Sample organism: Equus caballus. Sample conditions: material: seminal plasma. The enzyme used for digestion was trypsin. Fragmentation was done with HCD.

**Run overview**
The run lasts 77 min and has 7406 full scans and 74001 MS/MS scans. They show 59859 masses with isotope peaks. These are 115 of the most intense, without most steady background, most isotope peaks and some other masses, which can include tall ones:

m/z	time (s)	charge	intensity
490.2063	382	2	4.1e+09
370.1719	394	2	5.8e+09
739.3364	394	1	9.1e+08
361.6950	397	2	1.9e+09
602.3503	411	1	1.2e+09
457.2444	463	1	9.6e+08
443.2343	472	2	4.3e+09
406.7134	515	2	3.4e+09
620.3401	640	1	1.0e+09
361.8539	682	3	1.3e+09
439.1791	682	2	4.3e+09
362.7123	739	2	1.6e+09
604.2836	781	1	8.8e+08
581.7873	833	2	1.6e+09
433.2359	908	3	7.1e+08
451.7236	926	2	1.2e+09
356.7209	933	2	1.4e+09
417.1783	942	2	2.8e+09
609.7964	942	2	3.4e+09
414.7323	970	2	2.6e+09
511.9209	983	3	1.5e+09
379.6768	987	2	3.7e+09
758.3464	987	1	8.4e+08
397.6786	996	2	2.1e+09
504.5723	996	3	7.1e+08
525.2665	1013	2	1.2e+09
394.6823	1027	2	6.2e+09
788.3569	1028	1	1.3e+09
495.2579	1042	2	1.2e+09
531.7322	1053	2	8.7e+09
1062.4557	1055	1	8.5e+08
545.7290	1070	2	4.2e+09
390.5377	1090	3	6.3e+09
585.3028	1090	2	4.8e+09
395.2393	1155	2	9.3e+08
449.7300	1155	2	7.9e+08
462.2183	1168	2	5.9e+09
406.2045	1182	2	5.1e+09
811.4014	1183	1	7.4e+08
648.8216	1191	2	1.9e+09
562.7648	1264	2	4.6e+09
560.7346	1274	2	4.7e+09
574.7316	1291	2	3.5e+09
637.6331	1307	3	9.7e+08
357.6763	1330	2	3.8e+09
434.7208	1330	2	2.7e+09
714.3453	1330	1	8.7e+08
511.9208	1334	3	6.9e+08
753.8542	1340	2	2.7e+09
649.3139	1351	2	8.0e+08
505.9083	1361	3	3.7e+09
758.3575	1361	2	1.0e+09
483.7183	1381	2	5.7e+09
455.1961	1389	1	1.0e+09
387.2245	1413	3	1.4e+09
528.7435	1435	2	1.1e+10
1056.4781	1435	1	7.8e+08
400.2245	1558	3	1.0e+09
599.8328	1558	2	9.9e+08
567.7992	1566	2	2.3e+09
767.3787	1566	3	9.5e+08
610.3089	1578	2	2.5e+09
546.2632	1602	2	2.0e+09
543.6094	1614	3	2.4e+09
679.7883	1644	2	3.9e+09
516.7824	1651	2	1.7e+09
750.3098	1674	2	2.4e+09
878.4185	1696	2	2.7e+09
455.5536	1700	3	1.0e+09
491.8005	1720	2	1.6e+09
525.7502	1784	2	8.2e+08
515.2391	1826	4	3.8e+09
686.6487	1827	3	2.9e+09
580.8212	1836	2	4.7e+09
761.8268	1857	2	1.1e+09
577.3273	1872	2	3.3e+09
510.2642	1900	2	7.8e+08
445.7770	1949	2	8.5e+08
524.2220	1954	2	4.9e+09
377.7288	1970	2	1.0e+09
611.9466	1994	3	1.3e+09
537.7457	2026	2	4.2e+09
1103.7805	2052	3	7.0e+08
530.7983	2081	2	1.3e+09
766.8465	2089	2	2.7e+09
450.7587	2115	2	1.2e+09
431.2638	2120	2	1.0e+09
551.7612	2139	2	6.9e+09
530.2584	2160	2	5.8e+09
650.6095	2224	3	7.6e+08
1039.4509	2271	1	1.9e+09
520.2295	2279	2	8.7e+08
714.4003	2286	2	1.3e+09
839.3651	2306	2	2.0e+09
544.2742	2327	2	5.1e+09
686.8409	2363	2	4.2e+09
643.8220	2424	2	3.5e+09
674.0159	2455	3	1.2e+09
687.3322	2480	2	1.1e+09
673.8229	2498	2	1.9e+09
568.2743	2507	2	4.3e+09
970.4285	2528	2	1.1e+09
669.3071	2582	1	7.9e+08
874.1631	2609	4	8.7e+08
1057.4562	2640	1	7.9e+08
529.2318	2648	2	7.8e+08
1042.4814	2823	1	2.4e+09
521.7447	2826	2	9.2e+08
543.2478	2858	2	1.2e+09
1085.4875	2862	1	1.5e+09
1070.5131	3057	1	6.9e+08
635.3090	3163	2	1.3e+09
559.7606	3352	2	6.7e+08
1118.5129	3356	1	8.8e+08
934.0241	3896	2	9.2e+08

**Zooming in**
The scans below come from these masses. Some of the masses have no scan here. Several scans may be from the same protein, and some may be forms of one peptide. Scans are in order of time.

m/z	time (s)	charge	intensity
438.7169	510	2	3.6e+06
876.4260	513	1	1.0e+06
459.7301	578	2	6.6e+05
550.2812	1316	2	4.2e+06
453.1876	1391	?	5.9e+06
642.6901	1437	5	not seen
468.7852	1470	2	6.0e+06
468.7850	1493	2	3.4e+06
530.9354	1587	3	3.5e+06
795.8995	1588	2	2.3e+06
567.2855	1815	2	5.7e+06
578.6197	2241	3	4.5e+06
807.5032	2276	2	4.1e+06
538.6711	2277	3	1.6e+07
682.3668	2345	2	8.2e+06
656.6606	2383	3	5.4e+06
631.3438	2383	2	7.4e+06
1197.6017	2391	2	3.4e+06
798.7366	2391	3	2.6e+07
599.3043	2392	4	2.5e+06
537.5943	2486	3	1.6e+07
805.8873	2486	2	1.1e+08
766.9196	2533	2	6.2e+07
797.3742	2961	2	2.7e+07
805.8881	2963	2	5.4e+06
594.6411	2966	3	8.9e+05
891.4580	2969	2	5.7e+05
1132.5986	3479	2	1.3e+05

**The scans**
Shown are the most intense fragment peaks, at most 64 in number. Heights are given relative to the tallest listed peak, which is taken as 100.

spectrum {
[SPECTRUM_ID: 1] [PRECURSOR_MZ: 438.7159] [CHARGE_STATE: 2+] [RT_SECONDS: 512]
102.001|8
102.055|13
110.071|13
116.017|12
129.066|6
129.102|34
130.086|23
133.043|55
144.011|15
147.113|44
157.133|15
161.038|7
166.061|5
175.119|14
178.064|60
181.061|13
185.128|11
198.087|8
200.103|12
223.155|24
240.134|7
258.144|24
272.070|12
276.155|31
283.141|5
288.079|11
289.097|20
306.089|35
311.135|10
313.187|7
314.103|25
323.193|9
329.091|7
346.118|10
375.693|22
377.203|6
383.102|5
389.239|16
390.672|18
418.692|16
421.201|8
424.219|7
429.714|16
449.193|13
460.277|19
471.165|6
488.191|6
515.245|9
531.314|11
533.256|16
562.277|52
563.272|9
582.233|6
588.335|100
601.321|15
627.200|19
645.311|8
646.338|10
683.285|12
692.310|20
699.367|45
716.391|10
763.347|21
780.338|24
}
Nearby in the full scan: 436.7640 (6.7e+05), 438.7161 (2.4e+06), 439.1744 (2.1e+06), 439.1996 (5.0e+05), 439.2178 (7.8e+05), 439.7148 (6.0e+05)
Leading candidate: C(+57.02)QGAALEK - confident
Protein: Malate dehydrogenase (MDH1, A0A9L0S5Z4)
Peak assignments:
  588.34 y6
  133.04 a1
  699.37 y7-NH3
  147.11 y1
  129.10 y1-H2O
  276.16 y2
  258.14 y2-H2O
  130.09 y1-NH3
  289.10 b2
  460.28 y4
  429.71 precursor-H2O++
  389.24 y3
  102.06 immonium E
  272.07 b2-NH3
  200.10 int GAA
  531.31 y5
  346.12 b3
  716.39 y7
  313.19 int GAAL
  329.09 b3-NH3
  488.19 b5
  471.17 b5-NH3

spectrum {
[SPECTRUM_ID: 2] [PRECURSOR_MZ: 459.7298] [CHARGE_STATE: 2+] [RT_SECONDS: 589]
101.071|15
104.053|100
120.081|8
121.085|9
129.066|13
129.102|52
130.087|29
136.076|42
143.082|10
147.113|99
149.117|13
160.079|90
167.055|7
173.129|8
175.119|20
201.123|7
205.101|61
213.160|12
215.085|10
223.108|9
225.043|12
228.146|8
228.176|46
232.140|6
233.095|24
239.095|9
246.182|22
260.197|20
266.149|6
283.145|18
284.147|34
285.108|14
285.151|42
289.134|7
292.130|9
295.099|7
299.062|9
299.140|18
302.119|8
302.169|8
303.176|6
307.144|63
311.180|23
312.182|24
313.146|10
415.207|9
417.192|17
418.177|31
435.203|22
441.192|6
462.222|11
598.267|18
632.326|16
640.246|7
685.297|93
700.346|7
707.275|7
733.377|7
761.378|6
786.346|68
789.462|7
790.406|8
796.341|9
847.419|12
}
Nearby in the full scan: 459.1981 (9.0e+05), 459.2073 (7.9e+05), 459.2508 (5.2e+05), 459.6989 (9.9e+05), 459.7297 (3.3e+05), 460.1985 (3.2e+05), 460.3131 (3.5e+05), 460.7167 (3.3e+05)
Leading candidate: AGGTGLGEEK - confident
Protein: Acylamino-acid-releasing enzyme (APEH, A0A9L0T0T0)
Peak assignments:
  147.11 y1
  129.10 y1-H2O
  130.09 y1-NH3
  632.33 y6
  101.07 a2
  129.07 b2
  847.42 y9
  462.22 y4
  415.21 y9-H2O++
  790.41 y8
  733.38 y7
Likely also present: MTSYQC(+57.02)K, 2+, precursor 459.20. Ions: b2 233.10, y2 307.14, y3 435.20, y4 598.27, y5 685.30, y6 786.35

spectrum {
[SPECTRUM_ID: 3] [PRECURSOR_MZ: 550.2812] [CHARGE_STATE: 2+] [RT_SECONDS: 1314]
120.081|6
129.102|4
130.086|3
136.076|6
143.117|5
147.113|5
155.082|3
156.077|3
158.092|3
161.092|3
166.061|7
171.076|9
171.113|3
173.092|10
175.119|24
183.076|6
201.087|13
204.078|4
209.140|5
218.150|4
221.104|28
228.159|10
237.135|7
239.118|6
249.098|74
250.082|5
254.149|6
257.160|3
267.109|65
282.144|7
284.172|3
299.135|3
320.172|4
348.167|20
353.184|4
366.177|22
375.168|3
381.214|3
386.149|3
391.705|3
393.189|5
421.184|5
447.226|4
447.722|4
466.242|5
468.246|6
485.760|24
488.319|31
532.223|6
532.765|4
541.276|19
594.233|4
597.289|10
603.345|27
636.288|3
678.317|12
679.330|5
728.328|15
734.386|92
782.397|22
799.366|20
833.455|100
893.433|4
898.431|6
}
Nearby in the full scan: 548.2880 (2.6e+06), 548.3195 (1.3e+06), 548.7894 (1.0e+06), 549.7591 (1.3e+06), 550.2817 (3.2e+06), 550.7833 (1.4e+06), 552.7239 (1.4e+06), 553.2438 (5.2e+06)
Leading candidate: EHVMDTLVR - confident
Protein: Deoxyribonuclease-1-like 1 (DNASE1L1, F6QK77)
Peak assignments:
  833.46 y7
  734.39 y6
  249.10 b2-H2O
  267.11 b2
  488.32 y4
  603.35 y5
  175.12 y1
  485.76 y8++
  366.18 b3
  348.17 b3-H2O
  541.28 precursor-H2O++
  237.14 int HV
  209.14 int HV-CO
  594.23 b5-H2O
  257.16 y2-NH3
  158.09 y1-NH3

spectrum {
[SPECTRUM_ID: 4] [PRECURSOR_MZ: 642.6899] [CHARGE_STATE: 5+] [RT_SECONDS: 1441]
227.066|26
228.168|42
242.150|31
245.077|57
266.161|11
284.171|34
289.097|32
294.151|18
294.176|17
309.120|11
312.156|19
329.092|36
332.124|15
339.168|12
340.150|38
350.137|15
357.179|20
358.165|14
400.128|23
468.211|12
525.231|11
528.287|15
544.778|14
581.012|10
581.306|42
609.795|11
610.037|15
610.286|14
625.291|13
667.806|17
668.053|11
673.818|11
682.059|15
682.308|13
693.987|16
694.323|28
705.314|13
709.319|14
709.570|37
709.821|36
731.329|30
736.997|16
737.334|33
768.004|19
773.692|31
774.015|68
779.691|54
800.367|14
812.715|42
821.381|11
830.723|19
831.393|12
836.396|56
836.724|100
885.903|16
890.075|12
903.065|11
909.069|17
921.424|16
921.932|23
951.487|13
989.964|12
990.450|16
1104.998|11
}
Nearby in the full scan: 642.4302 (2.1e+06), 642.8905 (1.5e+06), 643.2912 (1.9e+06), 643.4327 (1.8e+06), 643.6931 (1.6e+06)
Leading candidate: not identified

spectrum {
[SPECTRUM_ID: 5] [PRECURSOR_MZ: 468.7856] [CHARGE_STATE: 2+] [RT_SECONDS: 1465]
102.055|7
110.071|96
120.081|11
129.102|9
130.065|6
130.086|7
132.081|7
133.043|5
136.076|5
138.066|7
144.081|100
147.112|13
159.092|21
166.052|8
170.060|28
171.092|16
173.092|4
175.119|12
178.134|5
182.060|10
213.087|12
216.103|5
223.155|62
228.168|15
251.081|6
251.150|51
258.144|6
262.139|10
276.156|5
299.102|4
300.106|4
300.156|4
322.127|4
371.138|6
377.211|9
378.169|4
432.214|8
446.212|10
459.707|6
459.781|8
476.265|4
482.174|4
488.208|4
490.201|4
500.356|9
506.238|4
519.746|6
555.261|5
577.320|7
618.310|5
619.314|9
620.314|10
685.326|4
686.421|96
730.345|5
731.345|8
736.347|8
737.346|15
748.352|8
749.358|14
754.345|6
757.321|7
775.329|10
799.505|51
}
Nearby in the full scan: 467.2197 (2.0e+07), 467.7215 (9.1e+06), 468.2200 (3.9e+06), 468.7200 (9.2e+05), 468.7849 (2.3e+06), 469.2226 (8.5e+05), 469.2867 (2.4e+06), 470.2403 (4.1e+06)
Leading candidate: HLGELVLR - confident
Protein: Deoxyribonuclease-1-like 1 (DNASE1L1, F6QK77)
Peak assignments:
  110.07 immonium H
  686.42 y6
  223.16 a2
  251.15 b2
  799.51 y7
  175.12 y1
  500.36 y4
  459.78 precursor-H2O++
  102.06 immonium E
  300.16 int LGE

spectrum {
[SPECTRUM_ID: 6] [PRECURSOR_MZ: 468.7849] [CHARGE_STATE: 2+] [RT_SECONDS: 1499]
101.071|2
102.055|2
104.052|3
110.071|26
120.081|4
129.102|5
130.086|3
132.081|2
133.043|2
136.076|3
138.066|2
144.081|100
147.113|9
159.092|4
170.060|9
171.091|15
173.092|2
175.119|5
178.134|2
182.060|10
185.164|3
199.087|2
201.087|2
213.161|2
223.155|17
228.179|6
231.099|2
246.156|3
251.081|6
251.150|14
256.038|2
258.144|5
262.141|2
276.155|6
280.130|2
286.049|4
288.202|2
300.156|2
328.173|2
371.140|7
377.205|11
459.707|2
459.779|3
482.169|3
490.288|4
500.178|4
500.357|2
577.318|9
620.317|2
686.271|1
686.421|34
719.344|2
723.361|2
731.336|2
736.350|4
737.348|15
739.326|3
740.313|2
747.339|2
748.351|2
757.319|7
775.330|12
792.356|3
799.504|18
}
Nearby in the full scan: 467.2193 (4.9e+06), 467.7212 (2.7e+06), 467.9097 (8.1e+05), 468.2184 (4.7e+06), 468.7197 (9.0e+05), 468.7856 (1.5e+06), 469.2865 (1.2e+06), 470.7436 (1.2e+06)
The same precursor as scan 5. Recurring here: that scan's b2, y1, y4, y6 and y7.
Leading candidate: HLGELVLR - confident
Protein: Deoxyribonuclease-1-like 1 (DNASE1L1, F6QK77)
Peak assignments:
  686.42 y6
  110.07 immonium H
  799.50 y7
  223.16 a2
  251.15 b2
  175.12 y1
  459.78 precursor-H2O++
  500.36 y4
  102.06 immonium E
  300.16 int LGE
  288.20 y2

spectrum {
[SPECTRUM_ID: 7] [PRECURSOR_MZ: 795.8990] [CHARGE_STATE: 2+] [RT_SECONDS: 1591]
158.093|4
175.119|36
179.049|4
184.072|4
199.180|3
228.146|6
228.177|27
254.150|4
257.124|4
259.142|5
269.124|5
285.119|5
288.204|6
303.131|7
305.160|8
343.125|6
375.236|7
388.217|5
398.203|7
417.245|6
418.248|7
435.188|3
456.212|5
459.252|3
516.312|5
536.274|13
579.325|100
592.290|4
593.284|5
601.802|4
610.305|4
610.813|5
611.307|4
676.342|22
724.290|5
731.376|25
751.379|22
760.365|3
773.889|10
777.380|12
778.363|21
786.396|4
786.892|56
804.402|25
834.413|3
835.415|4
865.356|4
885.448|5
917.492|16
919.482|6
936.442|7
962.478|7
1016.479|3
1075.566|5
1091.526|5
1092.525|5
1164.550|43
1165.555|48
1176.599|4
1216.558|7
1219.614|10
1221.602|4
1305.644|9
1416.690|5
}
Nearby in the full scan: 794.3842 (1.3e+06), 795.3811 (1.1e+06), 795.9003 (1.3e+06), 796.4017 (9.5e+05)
Leading candidate: ERETLQQMAEVTR - confident
Protein: Glucosidase 2 subunit beta (PRKCSH, F6WTL6)
Peak assignments:
  786.89 precursor-H2O++
  175.12 y1
  731.38 y12++
  1305.64 y11
  1216.56 b10
  375.24 y3
  962.48 y8
  259.14 y2-NH3
  1075.57 y9
  269.12 b2-NH3
  1416.69 b12
  885.45 b7
  1176.60 y10
  158.09 y1-NH3
  611.31 b5-H2O
  835.42 y7 isotope
  834.41 y7
  1016.48 b8

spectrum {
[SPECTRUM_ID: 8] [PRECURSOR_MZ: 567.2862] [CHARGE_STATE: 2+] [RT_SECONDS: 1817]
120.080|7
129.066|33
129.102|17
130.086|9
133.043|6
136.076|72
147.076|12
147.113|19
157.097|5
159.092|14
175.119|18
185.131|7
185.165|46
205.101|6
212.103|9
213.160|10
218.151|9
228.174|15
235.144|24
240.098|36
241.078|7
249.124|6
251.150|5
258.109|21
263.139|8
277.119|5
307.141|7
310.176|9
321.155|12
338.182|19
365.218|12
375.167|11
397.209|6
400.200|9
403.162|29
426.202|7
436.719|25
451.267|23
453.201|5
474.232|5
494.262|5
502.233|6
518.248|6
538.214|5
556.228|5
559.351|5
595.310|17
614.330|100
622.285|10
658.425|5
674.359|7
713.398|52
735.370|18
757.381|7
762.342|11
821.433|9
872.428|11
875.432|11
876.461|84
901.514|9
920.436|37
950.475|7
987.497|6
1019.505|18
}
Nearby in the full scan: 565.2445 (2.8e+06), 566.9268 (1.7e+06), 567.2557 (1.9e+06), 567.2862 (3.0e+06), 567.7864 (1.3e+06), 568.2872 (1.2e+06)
Leading candidate: EQYVYIYR - confident
Protein: Deoxyribonuclease-1-like 1 (DNASE1L1, F6QK77)
Peak assignments:
  614.33 y4
  876.46 y6
  136.08 immonium Y
  713.40 y5
  240.10 b2-H2O
  403.16 b3-H2O
  235.14 int YV-CO
  451.27 y3
  258.11 b2
  338.18 y2
  175.12 y1
  321.16 y2-NH3
  263.14 int YV
  426.20 int YVY
  502.23 b4-H2O
  987.50 y7-NH3

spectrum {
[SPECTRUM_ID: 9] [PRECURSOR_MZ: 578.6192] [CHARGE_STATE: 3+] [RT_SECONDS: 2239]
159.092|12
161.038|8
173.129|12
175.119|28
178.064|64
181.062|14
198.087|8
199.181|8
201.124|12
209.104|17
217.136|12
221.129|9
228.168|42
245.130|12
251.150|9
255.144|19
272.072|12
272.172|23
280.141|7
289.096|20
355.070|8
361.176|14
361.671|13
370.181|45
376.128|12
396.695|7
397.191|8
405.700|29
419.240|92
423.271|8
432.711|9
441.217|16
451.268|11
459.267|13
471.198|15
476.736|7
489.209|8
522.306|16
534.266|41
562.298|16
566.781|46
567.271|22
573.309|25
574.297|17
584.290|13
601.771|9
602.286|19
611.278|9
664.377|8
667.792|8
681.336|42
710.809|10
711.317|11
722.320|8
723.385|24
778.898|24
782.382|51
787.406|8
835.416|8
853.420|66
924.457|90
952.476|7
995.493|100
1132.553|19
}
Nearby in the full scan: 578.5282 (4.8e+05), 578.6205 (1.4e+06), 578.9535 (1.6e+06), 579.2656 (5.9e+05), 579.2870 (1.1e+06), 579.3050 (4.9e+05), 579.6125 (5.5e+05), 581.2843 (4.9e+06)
Leading candidate: C(+57.02)QSLLHAAATFDFPR - confident
Protein: Deoxyribonuclease-1-like 1 (DNASE1L1, F6QK77)
Peak assignments:
  995.49 y9
  419.24 y3
  924.46 y8
  853.42 y7
  782.38 y6
  566.78 y10++
  370.18 b6++
  681.34 y5
  534.27 y4
  405.70 b7++
  175.12 y1
  778.90 y14-NH3++
  723.39 y13++
  272.17 y2
  289.10 b2
  255.14 y2-NH3
  1132.55 y10
  209.10 int HA
  441.22 b8++
  471.20 b4-H2O
  361.18 b6-H2O++
  361.67 b6-NH3++
  584.29 b5-H2O
  201.12 int SL
  376.13 b3
  245.13 int FP
  173.13 int SL-CO
  272.07 b2-NH3
  451.27 int SLLH
  251.15 int LH
  835.42 y7-H2O
  787.41 y14++
  489.21 b4
  397.19 b7-NH3++
  476.74 b9++
  396.70 b7-H2O++
  280.14 int HAA

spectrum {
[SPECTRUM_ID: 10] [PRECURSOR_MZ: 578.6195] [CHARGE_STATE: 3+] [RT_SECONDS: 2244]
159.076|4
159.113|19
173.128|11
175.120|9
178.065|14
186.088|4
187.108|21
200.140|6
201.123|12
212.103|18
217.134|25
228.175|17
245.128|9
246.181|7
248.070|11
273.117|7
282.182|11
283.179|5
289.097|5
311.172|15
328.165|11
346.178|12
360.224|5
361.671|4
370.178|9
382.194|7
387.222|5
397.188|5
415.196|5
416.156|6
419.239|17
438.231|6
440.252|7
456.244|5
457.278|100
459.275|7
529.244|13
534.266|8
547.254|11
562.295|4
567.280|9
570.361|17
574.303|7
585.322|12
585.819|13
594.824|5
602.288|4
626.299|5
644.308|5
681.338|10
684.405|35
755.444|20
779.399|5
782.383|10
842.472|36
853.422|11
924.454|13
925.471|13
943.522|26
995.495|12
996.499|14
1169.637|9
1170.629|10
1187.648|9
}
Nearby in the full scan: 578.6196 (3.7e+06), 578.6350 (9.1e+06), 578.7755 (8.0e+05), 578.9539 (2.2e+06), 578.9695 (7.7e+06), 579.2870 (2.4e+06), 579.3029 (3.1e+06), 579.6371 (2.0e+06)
Same precursor as scan 9 and at about the same time. The peaks in common include scan 9's y1, y3, y4, y5, y6, y7, y8 and y9.
Leading candidate: C(+57.02)QSLLHAAATFDFPR - probable
Protein: Deoxyribonuclease-1-like 1 (DNASE1L1, F6QK77)
Peak assignments:
  419.24 y3
  996.50 y9 isotope
  924.45 y8
  995.50 y9
  853.42 y7
  782.38 y6
  681.34 y5
  370.18 b6++
  175.12 y1
  534.27 y4
  574.30 a5
  397.19 b7-NH3++
  289.10 b2
  361.67 b6-NH3++
  602.29 b5
Likely also present: VSISC(+57.02)PFTSANLPNVK, 3+, precursor 578.63. Ions: b2 187.11, y2 246.18, y3 360.22, b4 387.22, y4 457.28, b5 547.25, y5 570.36, b6 644.31, y6 684.41, y7 755.44, y8 842.47, y9 943.52, y11 1187.65

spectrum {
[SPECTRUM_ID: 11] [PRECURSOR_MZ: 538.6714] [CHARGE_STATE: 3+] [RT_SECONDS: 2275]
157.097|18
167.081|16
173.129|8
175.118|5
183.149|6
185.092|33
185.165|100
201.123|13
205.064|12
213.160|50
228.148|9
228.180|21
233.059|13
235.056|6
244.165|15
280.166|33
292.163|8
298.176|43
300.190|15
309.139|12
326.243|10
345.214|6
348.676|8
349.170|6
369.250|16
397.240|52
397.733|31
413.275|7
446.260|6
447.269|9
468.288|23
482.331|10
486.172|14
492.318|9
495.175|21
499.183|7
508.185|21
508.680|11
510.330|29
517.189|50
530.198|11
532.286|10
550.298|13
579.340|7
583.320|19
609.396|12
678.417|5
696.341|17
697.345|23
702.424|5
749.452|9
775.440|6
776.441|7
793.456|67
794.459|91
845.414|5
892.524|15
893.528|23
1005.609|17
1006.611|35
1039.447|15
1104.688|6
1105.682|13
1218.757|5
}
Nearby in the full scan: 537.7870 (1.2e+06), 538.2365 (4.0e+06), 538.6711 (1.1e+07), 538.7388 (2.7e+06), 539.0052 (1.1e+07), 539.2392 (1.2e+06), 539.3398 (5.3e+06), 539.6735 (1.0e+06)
Leading candidate: VLPSLVLVPLHTTPK - confident
Protein: Deoxyribonuclease-1-like 1 (DNASE1L1, F6QK77)
Peak assignments:
  185.17 a2
  793.46 y7
  397.24 b4
  213.16 b2
  298.18 int LPS
  280.17 int LPS-H2O
  510.33 b5
  583.32 y5
  1005.61 y9
  369.25 a4
  244.17 y2
  892.52 y8
  300.19 int SLV
  550.30 int PLHTT
  609.40 b6
  482.33 a5
  326.24 int LVL
  447.27 int VPLH
  492.32 b5-H2O
  749.45 y14-NH3++
  292.16 y5++
  413.28 int SLVL
  446.26 y4
  345.21 y3
  775.44 y7-H2O

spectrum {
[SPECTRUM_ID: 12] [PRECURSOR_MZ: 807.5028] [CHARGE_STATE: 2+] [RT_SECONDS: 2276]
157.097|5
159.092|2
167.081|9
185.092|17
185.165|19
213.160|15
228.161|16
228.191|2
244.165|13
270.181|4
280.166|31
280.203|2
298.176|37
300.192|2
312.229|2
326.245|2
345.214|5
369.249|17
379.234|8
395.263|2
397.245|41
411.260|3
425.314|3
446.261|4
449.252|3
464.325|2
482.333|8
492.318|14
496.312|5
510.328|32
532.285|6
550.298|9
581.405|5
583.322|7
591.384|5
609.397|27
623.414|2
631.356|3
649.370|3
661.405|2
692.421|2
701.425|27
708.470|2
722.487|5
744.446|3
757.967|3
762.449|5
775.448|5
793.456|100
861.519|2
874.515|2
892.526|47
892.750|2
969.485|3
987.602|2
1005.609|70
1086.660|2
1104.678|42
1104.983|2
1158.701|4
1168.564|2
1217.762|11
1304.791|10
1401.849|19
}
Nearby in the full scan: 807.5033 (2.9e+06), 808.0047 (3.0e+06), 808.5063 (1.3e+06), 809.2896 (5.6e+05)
The same neutral mass as scan 11, at another charge and at about the same time. Recurring here: scan 11's b6, y2, y3, y4, y5, y7, y8 and y9.
Leading candidate: VLPSLVLVPLHTTPK - confident
Protein: Deoxyribonuclease-1-like 1 (DNASE1L1, F6QK77)
Peak assignments:
  793.46 y7
  1005.61 y9
  892.53 y8
  1104.68 y10
  397.25 b4
  298.18 int LPS
  510.33 b5
  280.17 int LPS-H2O
  701.43 y13++
  609.40 b6
  185.17 a2
  1401.85 y13
  369.25 a4
  185.09 int PS
  213.16 b2
  492.32 b5-H2O
  244.17 y2
  1217.76 y11
  1304.79 y12
  550.30 int PLHTT
  167.08 int PS-H2O
  482.33 a5
  379.23 b4-H2O
  583.32 y5
  157.10 int PS-CO
  581.41 a6
  591.38 b6-H2O
  775.45 y7-H2O
  345.21 y3
  722.49 b7
  446.26 y4
  425.31 int LVLV
  449.25 int PLHT
  411.26 int LPSL
  757.97 y14++
  987.60 y9-H2O
  326.25 int LVL
  312.23 int VLV
  692.42 y13-H2O++
  300.19 int SLV
  1086.66 y10-H2O
  874.52 y8-H2O

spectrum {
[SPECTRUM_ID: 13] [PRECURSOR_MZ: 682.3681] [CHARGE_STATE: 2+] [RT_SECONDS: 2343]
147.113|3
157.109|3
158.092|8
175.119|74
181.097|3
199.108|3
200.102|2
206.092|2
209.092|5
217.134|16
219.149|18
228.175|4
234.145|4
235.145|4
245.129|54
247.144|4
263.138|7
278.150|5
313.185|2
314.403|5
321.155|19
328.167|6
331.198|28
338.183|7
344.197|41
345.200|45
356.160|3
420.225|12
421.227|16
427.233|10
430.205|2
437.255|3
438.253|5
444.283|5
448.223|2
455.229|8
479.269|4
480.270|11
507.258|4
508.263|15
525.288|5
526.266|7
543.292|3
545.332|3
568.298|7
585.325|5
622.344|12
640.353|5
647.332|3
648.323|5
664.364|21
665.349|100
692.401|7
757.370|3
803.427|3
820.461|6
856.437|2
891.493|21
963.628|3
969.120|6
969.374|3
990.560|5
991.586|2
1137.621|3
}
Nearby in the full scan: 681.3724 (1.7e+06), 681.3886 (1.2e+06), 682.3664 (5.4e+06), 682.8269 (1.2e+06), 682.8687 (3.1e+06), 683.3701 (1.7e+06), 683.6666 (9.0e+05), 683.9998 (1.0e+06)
Leading candidate: EPFVAQFTLPSK - confident
Protein: Deoxyribonuclease-1-like 1 (DNASE1L1, F6QK77)
Peak assignments:
  331.20 y3
  891.49 y8
  455.23 b4-H2O
  526.27 b5-H2O
  692.40 y6
  820.46 y7
  990.56 y9
  209.09 b2-H2O
  444.28 y4
  234.15 y2
  1137.62 y10
  199.11 a2
  356.16 b3-H2O
  803.43 y7-NH3
  545.33 y5
  147.11 y1
  313.19 y3-H2O

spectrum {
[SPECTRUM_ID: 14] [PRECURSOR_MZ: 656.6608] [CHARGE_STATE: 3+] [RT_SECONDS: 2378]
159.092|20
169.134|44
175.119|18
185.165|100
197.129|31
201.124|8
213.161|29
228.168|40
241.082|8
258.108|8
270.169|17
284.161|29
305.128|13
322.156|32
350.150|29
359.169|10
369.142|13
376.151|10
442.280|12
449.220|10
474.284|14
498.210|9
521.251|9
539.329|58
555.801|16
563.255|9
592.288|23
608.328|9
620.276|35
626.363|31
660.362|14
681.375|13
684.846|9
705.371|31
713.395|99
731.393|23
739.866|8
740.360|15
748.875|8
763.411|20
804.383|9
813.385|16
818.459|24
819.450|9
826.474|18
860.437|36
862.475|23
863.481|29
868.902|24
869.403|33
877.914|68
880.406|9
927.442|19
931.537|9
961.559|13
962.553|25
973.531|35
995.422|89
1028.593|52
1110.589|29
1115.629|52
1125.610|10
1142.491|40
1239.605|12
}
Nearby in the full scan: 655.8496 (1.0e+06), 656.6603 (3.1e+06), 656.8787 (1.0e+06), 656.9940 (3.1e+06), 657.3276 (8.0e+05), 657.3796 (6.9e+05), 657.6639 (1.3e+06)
Leading candidate: RFDGSGPYDFLSSPPLGR - confident
Protein: Deoxyribonuclease-1-like 1 (DNASE1L1, F6QK77)
Peak assignments:
  713.40 y7
  995.42 b9
  539.33 y5
  1142.49 b10
  620.28 b6
  973.53 y9
  869.40 b16++ isotope
  626.36 y6
  868.90 b16++
  592.29 a6
  826.47 y8
  175.12 y1
  270.17 y5++
  442.28 y4
  376.15 int PYD
  359.17 b7++
  880.41 b8
  498.21 b9++
  563.26 b5

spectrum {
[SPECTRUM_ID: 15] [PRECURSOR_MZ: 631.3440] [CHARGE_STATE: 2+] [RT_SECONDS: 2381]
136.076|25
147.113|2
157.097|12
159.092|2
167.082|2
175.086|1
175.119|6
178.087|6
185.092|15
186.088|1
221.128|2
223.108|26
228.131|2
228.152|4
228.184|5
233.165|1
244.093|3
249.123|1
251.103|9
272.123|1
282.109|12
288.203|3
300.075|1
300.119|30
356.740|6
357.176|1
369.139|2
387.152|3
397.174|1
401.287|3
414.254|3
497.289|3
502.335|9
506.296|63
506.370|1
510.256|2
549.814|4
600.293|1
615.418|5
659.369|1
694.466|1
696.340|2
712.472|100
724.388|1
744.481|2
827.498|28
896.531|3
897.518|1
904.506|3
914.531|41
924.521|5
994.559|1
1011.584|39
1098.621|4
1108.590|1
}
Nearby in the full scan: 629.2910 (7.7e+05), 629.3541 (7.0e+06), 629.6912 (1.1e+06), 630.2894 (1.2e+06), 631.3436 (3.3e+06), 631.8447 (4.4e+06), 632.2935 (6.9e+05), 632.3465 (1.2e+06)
Leading candidate: YSPSDPLTLLR - confident
Protein: Sulfhydryl oxidase (QSOX1, A0A9L0RP87)
Peak assignments:
  712.47 y6
  506.30 y9++
  914.53 y8
  1011.58 y9
  300.12 int PSD
  827.50 y7
  223.11 a2
  136.08 immonium Y
  185.09 int SP
  282.11 int PSD-H2O
  157.10 int SP-CO
  502.34 y4
  251.10 b2
  175.12 y1
  356.74 y6++
  615.42 y5
  1098.62 y10
  549.81 y10++
  387.15 int SPSD
  401.29 y3
  288.20 y2
  497.29 y9-H2O++
  414.25 y7++
  167.08 int SP-H2O
  510.26 int PSDPL
  994.56 y9-NH3
  694.47 y6-H2O
  397.17 int PSDP
  272.12 int SPS

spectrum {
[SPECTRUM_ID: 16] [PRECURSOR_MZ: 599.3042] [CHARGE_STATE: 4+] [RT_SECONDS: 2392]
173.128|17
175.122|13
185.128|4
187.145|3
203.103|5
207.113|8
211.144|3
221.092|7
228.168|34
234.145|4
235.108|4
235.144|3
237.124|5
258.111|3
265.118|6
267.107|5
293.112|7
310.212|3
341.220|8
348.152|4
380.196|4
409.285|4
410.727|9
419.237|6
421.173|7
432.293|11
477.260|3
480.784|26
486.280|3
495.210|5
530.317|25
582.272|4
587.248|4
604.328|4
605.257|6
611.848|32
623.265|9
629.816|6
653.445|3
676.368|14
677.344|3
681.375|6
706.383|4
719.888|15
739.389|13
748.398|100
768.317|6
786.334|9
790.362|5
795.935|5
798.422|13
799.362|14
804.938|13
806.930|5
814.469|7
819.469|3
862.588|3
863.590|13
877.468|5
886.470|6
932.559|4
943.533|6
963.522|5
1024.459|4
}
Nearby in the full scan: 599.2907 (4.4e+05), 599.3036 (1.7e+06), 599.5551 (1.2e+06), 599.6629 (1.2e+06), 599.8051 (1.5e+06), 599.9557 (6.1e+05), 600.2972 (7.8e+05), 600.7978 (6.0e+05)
Leading candidate: TTYEQYLGSEYVTSITNLRR - confident
Protein: Lactotransferrin (LTF, O77811)
Peak assignments:
  748.40 y13++
  611.85 y10++
  480.78 y8++
  530.32 y9++
  719.89 y12++
  676.37 y11++
  739.39 y13-H2O++
  804.94 y14++
  175.12 y1
  786.33 b6
  623.27 b5
  421.17 int YEQ
  293.11 int YE
  768.32 b6-H2O
  943.53 y8-NH3
  605.26 b5-H2O
  265.12 int TY
  886.47 y15++
  495.21 b4
  877.47 y15-H2O++
  237.12 int TY-CO
  795.94 y14-H2O++
  203.10 b2
  348.15 b3-H2O
  258.11 int EQ

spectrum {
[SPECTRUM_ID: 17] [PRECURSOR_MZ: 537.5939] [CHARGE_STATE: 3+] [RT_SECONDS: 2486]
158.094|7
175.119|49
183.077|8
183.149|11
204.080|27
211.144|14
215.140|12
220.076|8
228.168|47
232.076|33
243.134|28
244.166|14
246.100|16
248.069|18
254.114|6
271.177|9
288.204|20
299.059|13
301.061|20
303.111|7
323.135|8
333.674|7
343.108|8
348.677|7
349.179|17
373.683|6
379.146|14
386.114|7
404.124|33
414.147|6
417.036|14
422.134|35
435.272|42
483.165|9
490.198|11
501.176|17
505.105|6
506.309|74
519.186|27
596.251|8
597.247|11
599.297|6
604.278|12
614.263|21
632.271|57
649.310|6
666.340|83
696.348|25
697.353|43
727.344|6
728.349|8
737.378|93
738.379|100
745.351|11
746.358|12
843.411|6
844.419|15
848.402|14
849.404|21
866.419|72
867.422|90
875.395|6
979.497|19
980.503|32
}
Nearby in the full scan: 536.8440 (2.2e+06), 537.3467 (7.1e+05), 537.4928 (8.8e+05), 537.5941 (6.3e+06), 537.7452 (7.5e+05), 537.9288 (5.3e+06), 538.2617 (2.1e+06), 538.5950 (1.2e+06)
Leading candidate: C(+57.02)SSSPLLEAC(+57.02)AFLR - confident
Protein: Lactotransferrin (LTF, O77811)
Peak assignments:
  737.38 y6
  666.34 y5
  506.31 y4
  866.42 y7
  632.27 b6
  175.12 y1
  435.27 y3
  422.13 b4
  232.08 int AC(+57.02)
  404.12 b4-H2O
  243.13 int LE
  519.19 b5
  204.08 int AC(+57.02)-CO
  614.26 b6-H2O
  288.20 y2
  979.50 y8
  248.07 b2
  501.18 b5-H2O
  379.15 int C(+57.02)AF
  211.14 int PL
  848.40 y7-H2O
  215.14 int LE-CO
  604.28 a6
  745.35 b7
  183.15 int PL-CO
  271.18 y2-NH3
  220.08 a2
  333.67 y5++
  303.11 int AC(+57.02)A
  158.09 y1-NH3
  727.34 b7-H2O
  649.31 y5-NH3

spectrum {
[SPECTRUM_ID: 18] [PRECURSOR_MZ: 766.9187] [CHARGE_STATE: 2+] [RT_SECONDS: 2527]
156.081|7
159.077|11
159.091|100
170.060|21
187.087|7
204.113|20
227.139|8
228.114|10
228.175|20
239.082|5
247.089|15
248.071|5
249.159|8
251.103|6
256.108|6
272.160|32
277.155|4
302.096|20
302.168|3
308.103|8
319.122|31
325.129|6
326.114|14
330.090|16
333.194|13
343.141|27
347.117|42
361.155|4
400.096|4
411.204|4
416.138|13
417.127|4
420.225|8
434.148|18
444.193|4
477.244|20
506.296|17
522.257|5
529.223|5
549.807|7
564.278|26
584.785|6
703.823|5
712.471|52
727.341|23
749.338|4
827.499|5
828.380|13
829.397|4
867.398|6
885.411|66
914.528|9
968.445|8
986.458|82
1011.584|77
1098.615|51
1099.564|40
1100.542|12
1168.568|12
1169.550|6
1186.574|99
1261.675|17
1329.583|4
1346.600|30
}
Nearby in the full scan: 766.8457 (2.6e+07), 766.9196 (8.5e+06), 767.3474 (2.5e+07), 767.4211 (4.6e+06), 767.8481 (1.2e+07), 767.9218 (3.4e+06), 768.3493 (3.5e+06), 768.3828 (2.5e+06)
Against scan 15, the neutral mass is about 271.15 Da heavier. The peaks in common include that scan's y6, y7, y8, y9, y9++, y10 and y10++. Moved by the same mass: that scan's b2 to 522.26 (b5 here).
Leading candidate: SALYSPSDPLTLLR - confident
Protein: Sulfhydryl oxidase (QSOX1, A0A9L0RP87)
Peak assignments:
  1011.58 y9
  712.47 y6
  1098.62 y10
  272.16 b3
  1261.68 y11
  506.30 y9++
  159.08 b2
  914.53 y8
  549.81 y10++
  827.50 y7
  522.26 b5
Likely also present: WC(+57.02)SLTGTYSGSWK, 2+, precursor 766.85. Ions: y2 333.19, b2 347.12, y3 420.23, b3 434.15, y4 477.24, y5 564.28, y6 727.34, y8 885.41, y9 986.46, y11 1186.57, y12 1346.60

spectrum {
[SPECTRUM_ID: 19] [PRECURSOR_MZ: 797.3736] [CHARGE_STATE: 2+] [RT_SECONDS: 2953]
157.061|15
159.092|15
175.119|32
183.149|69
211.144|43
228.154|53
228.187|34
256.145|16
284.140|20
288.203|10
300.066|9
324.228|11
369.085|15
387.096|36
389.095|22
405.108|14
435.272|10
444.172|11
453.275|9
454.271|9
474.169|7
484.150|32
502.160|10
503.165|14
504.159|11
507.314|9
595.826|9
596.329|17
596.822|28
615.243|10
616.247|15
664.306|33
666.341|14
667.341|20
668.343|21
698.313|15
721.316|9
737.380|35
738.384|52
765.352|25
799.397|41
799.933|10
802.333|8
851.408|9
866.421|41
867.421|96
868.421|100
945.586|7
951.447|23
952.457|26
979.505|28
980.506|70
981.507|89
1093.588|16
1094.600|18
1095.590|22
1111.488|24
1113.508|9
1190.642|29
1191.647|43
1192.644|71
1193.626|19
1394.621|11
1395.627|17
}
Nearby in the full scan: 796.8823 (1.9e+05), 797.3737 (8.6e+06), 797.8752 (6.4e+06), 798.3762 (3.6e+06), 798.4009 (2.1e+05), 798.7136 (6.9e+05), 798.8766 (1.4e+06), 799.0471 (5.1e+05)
Compared with scan 17, this peptide measures about 17.03 Da lighter. Recurring here: scan 17's y1, y2, y3, y5, y6, y7 and y8. Moved by the same mass: that scan's b4 to 405.11, b5 to 502.16, b6 to 615.24.
Leading candidate: C(+39.99)SSSPLLEAC(+57.02)AFLR - likely
Protein: Lactotransferrin (LTF, O77811), if the peptide is right
Peak assignments:
  866.42 y7
  387.10 b4-H2O
  737.38 y6
  175.12 y1
  484.15 b5-H2O
  979.51 y8
  666.34 y5
  405.11 b4
  615.24 b6
  435.27 y3
  502.16 b5
  288.20 y2
  300.07 b3-H2O
  474.17 a5

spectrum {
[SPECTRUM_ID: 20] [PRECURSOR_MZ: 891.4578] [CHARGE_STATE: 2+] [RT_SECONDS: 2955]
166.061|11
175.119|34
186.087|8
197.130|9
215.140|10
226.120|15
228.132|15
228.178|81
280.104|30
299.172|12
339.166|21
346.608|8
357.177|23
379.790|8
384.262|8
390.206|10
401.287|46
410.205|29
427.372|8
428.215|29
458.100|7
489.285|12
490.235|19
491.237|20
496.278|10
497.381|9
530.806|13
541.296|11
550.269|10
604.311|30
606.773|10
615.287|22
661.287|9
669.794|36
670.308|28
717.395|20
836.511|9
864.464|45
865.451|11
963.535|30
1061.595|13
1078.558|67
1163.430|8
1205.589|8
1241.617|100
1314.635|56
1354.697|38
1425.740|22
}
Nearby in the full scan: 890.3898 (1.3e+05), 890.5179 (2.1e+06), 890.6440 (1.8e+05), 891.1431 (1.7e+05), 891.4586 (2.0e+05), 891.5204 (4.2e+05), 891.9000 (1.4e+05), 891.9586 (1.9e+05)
Leading candidate: ELNALYDVFLDVSQR - confident
Protein: Deoxyribonuclease-1-like 1 (DNASE1L1, F6QK77)
Peak assignments:
  1241.62 y10
  1078.56 y9
  864.46 y7
  1354.70 y11
  175.12 y1
  963.54 y8
  604.31 y5
  428.22 b4
  410.21 b4-H2O
  357.18 b3
  1425.74 y12
  339.17 b3-H2O
  717.40 y6
  489.29 y4
  299.17 int LNA
  541.30 b5
  390.21 y3
  215.14 a2
  186.09 int NA

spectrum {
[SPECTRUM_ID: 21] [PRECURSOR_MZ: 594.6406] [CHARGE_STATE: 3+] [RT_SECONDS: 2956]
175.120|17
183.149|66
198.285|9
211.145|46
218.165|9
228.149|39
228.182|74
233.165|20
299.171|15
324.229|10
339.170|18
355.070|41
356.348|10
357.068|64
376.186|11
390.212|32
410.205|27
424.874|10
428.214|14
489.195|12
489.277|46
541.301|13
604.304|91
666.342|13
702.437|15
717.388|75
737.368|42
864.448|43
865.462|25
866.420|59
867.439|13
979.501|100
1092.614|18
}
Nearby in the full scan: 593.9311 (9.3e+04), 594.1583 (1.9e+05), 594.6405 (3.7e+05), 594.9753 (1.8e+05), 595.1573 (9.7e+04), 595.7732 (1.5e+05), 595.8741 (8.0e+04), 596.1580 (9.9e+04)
Same neutral mass as scan 20, in a different charge state and at about the same time. Shared peaks include that scan's b4, b5, y1, y3, y4, y5, y6 and y7.
Leading candidate: ELNALYDVFLDVSQR - confident
Protein: Deoxyribonuclease-1-like 1 (DNASE1L1, F6QK77)
Peak assignments:
  604.30 y5
  717.39 y6
  489.28 y4
  864.45 y7
  390.21 y3
  410.21 b4-H2O
  339.17 b3-H2O
  175.12 y1
  299.17 int LNA
  428.21 b4
  541.30 b5
  376.19 int FLD

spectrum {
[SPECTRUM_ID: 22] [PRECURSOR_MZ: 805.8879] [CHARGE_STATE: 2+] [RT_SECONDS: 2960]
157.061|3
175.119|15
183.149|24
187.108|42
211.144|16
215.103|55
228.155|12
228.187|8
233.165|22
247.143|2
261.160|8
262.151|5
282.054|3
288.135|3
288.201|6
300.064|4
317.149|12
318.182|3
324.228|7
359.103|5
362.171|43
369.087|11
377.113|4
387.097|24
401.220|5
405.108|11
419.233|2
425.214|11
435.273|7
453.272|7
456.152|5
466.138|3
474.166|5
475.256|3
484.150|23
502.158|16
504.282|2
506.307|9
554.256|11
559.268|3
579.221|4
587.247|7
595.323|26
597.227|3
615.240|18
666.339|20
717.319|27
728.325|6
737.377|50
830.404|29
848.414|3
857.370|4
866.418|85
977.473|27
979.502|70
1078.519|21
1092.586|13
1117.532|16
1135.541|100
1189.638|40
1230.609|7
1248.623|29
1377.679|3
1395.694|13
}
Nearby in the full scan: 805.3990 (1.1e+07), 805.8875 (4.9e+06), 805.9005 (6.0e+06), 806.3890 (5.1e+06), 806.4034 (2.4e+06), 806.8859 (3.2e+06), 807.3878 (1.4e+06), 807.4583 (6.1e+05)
The same neutral mass as scan 17, in a different charge state, but 8 min later. The peaks in common include scan 17's y1, y2, y3, y4, y5, y6, y7 and y8.
Leading candidate: C(+57.02)SSSPLLEAC(+57.02)AFLR - confident
Protein: Lactotransferrin (LTF, O77811)
Peak assignments:
  866.42 y7
  979.50 y8
  737.38 y6
  1189.64 y10
  595.32 y10++
  666.34 y5
  175.12 y1
  1092.59 y9
  506.31 y4
  435.27 y3
  453.27 int PLLE
  324.23 int PLL
  288.20 y2
  848.41 y7-H2O
Likely also present: DVFLGTFLYEYSR, 2+, precursor 805.40. Ions: b2 215.10, y2 262.15, b3 362.17, y3 425.21, b4 475.26, y4 554.26, y5 717.32, y6 830.40, y7 977.47, y8 1078.52, y9 1135.54, y10 1248.62, y11 1395.69

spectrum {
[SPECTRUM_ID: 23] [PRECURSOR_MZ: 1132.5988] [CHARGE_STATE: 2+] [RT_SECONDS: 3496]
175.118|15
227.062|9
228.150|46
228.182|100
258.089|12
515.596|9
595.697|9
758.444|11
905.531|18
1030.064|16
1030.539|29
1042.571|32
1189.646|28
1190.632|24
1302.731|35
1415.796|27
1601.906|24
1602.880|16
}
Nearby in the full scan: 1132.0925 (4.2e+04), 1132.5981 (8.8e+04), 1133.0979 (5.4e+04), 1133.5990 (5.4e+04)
Leading candidate: unknown

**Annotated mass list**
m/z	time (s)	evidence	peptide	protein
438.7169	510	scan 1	C(+57.02)QGAALEK	MDH1
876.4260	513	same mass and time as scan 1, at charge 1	C(+57.02)QGAALEK	MDH1
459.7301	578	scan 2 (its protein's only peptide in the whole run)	AGGTGLGEEK	APEH (rests on one peptide)
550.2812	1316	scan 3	EHVMDTLVR	DNASE1L1
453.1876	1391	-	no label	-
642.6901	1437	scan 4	no label	-
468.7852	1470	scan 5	HLGELVLR	DNASE1L1
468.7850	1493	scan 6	HLGELVLR	DNASE1L1
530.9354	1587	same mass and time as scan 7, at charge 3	ERETLQQMAEVTR	PRKCSH
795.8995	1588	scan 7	ERETLQQMAEVTR	PRKCSH
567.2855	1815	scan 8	EQYVYIYR	DNASE1L1
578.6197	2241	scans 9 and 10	C(+57.02)QSLLHAAATFDFPR	DNASE1L1
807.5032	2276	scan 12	VLPSLVLVPLHTTPK	DNASE1L1
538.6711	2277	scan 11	VLPSLVLVPLHTTPK	DNASE1L1
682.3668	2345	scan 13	EPFVAQFTLPSK	DNASE1L1
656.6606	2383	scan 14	RFDGSGPYDFLSSPPLGR	DNASE1L1
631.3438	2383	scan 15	YSPSDPLTLLR	QSOX1
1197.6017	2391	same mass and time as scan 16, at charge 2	TTYEQYLGSEYVTSITNLRR	LTF
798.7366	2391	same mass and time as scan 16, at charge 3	TTYEQYLGSEYVTSITNLRR	LTF
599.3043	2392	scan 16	TTYEQYLGSEYVTSITNLRR	LTF
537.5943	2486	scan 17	C(+57.02)SSSPLLEAC(+57.02)AFLR	LTF
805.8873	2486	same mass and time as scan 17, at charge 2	C(+57.02)SSSPLLEAC(+57.02)AFLR	LTF
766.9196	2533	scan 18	SALYSPSDPLTLLR	QSOX1
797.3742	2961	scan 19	C(+39.99)SSSPLLEAC(+57.02)AFLR (uncertain)	LTF, if the peptide is right
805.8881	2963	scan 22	C(+57.02)SSSPLLEAC(+57.02)AFLR	LTF
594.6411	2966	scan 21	ELNALYDVFLDVSQR	DNASE1L1
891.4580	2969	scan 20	ELNALYDVFLDVSQR	DNASE1L1
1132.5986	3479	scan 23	no label	-

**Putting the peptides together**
- Scans 3, 5, 6, 8, 9, 10, 11, 12, 13, 14, 20 and 21: 8 peptides of Deoxyribonuclease-1-like 1 (DNASE1L1, F6QK77). These scans cover residues 37-45, 75-92, 97-104, 126-137, 186-200, 205-219, 242-249 and 284-298 of its 353 residues.
- Scans 15 and 18: 2 peptides of Sulfhydryl oxidase (QSOX1, A0A9L0RP87). These scans cover residues 32-45 of its 711 residues.
- Scans 16, 17 and 22: 2 peptides of Lactotransferrin (LTF, O77811). These scans cover residues 661-694 of its 695 residues. Scan 19 may belong here too.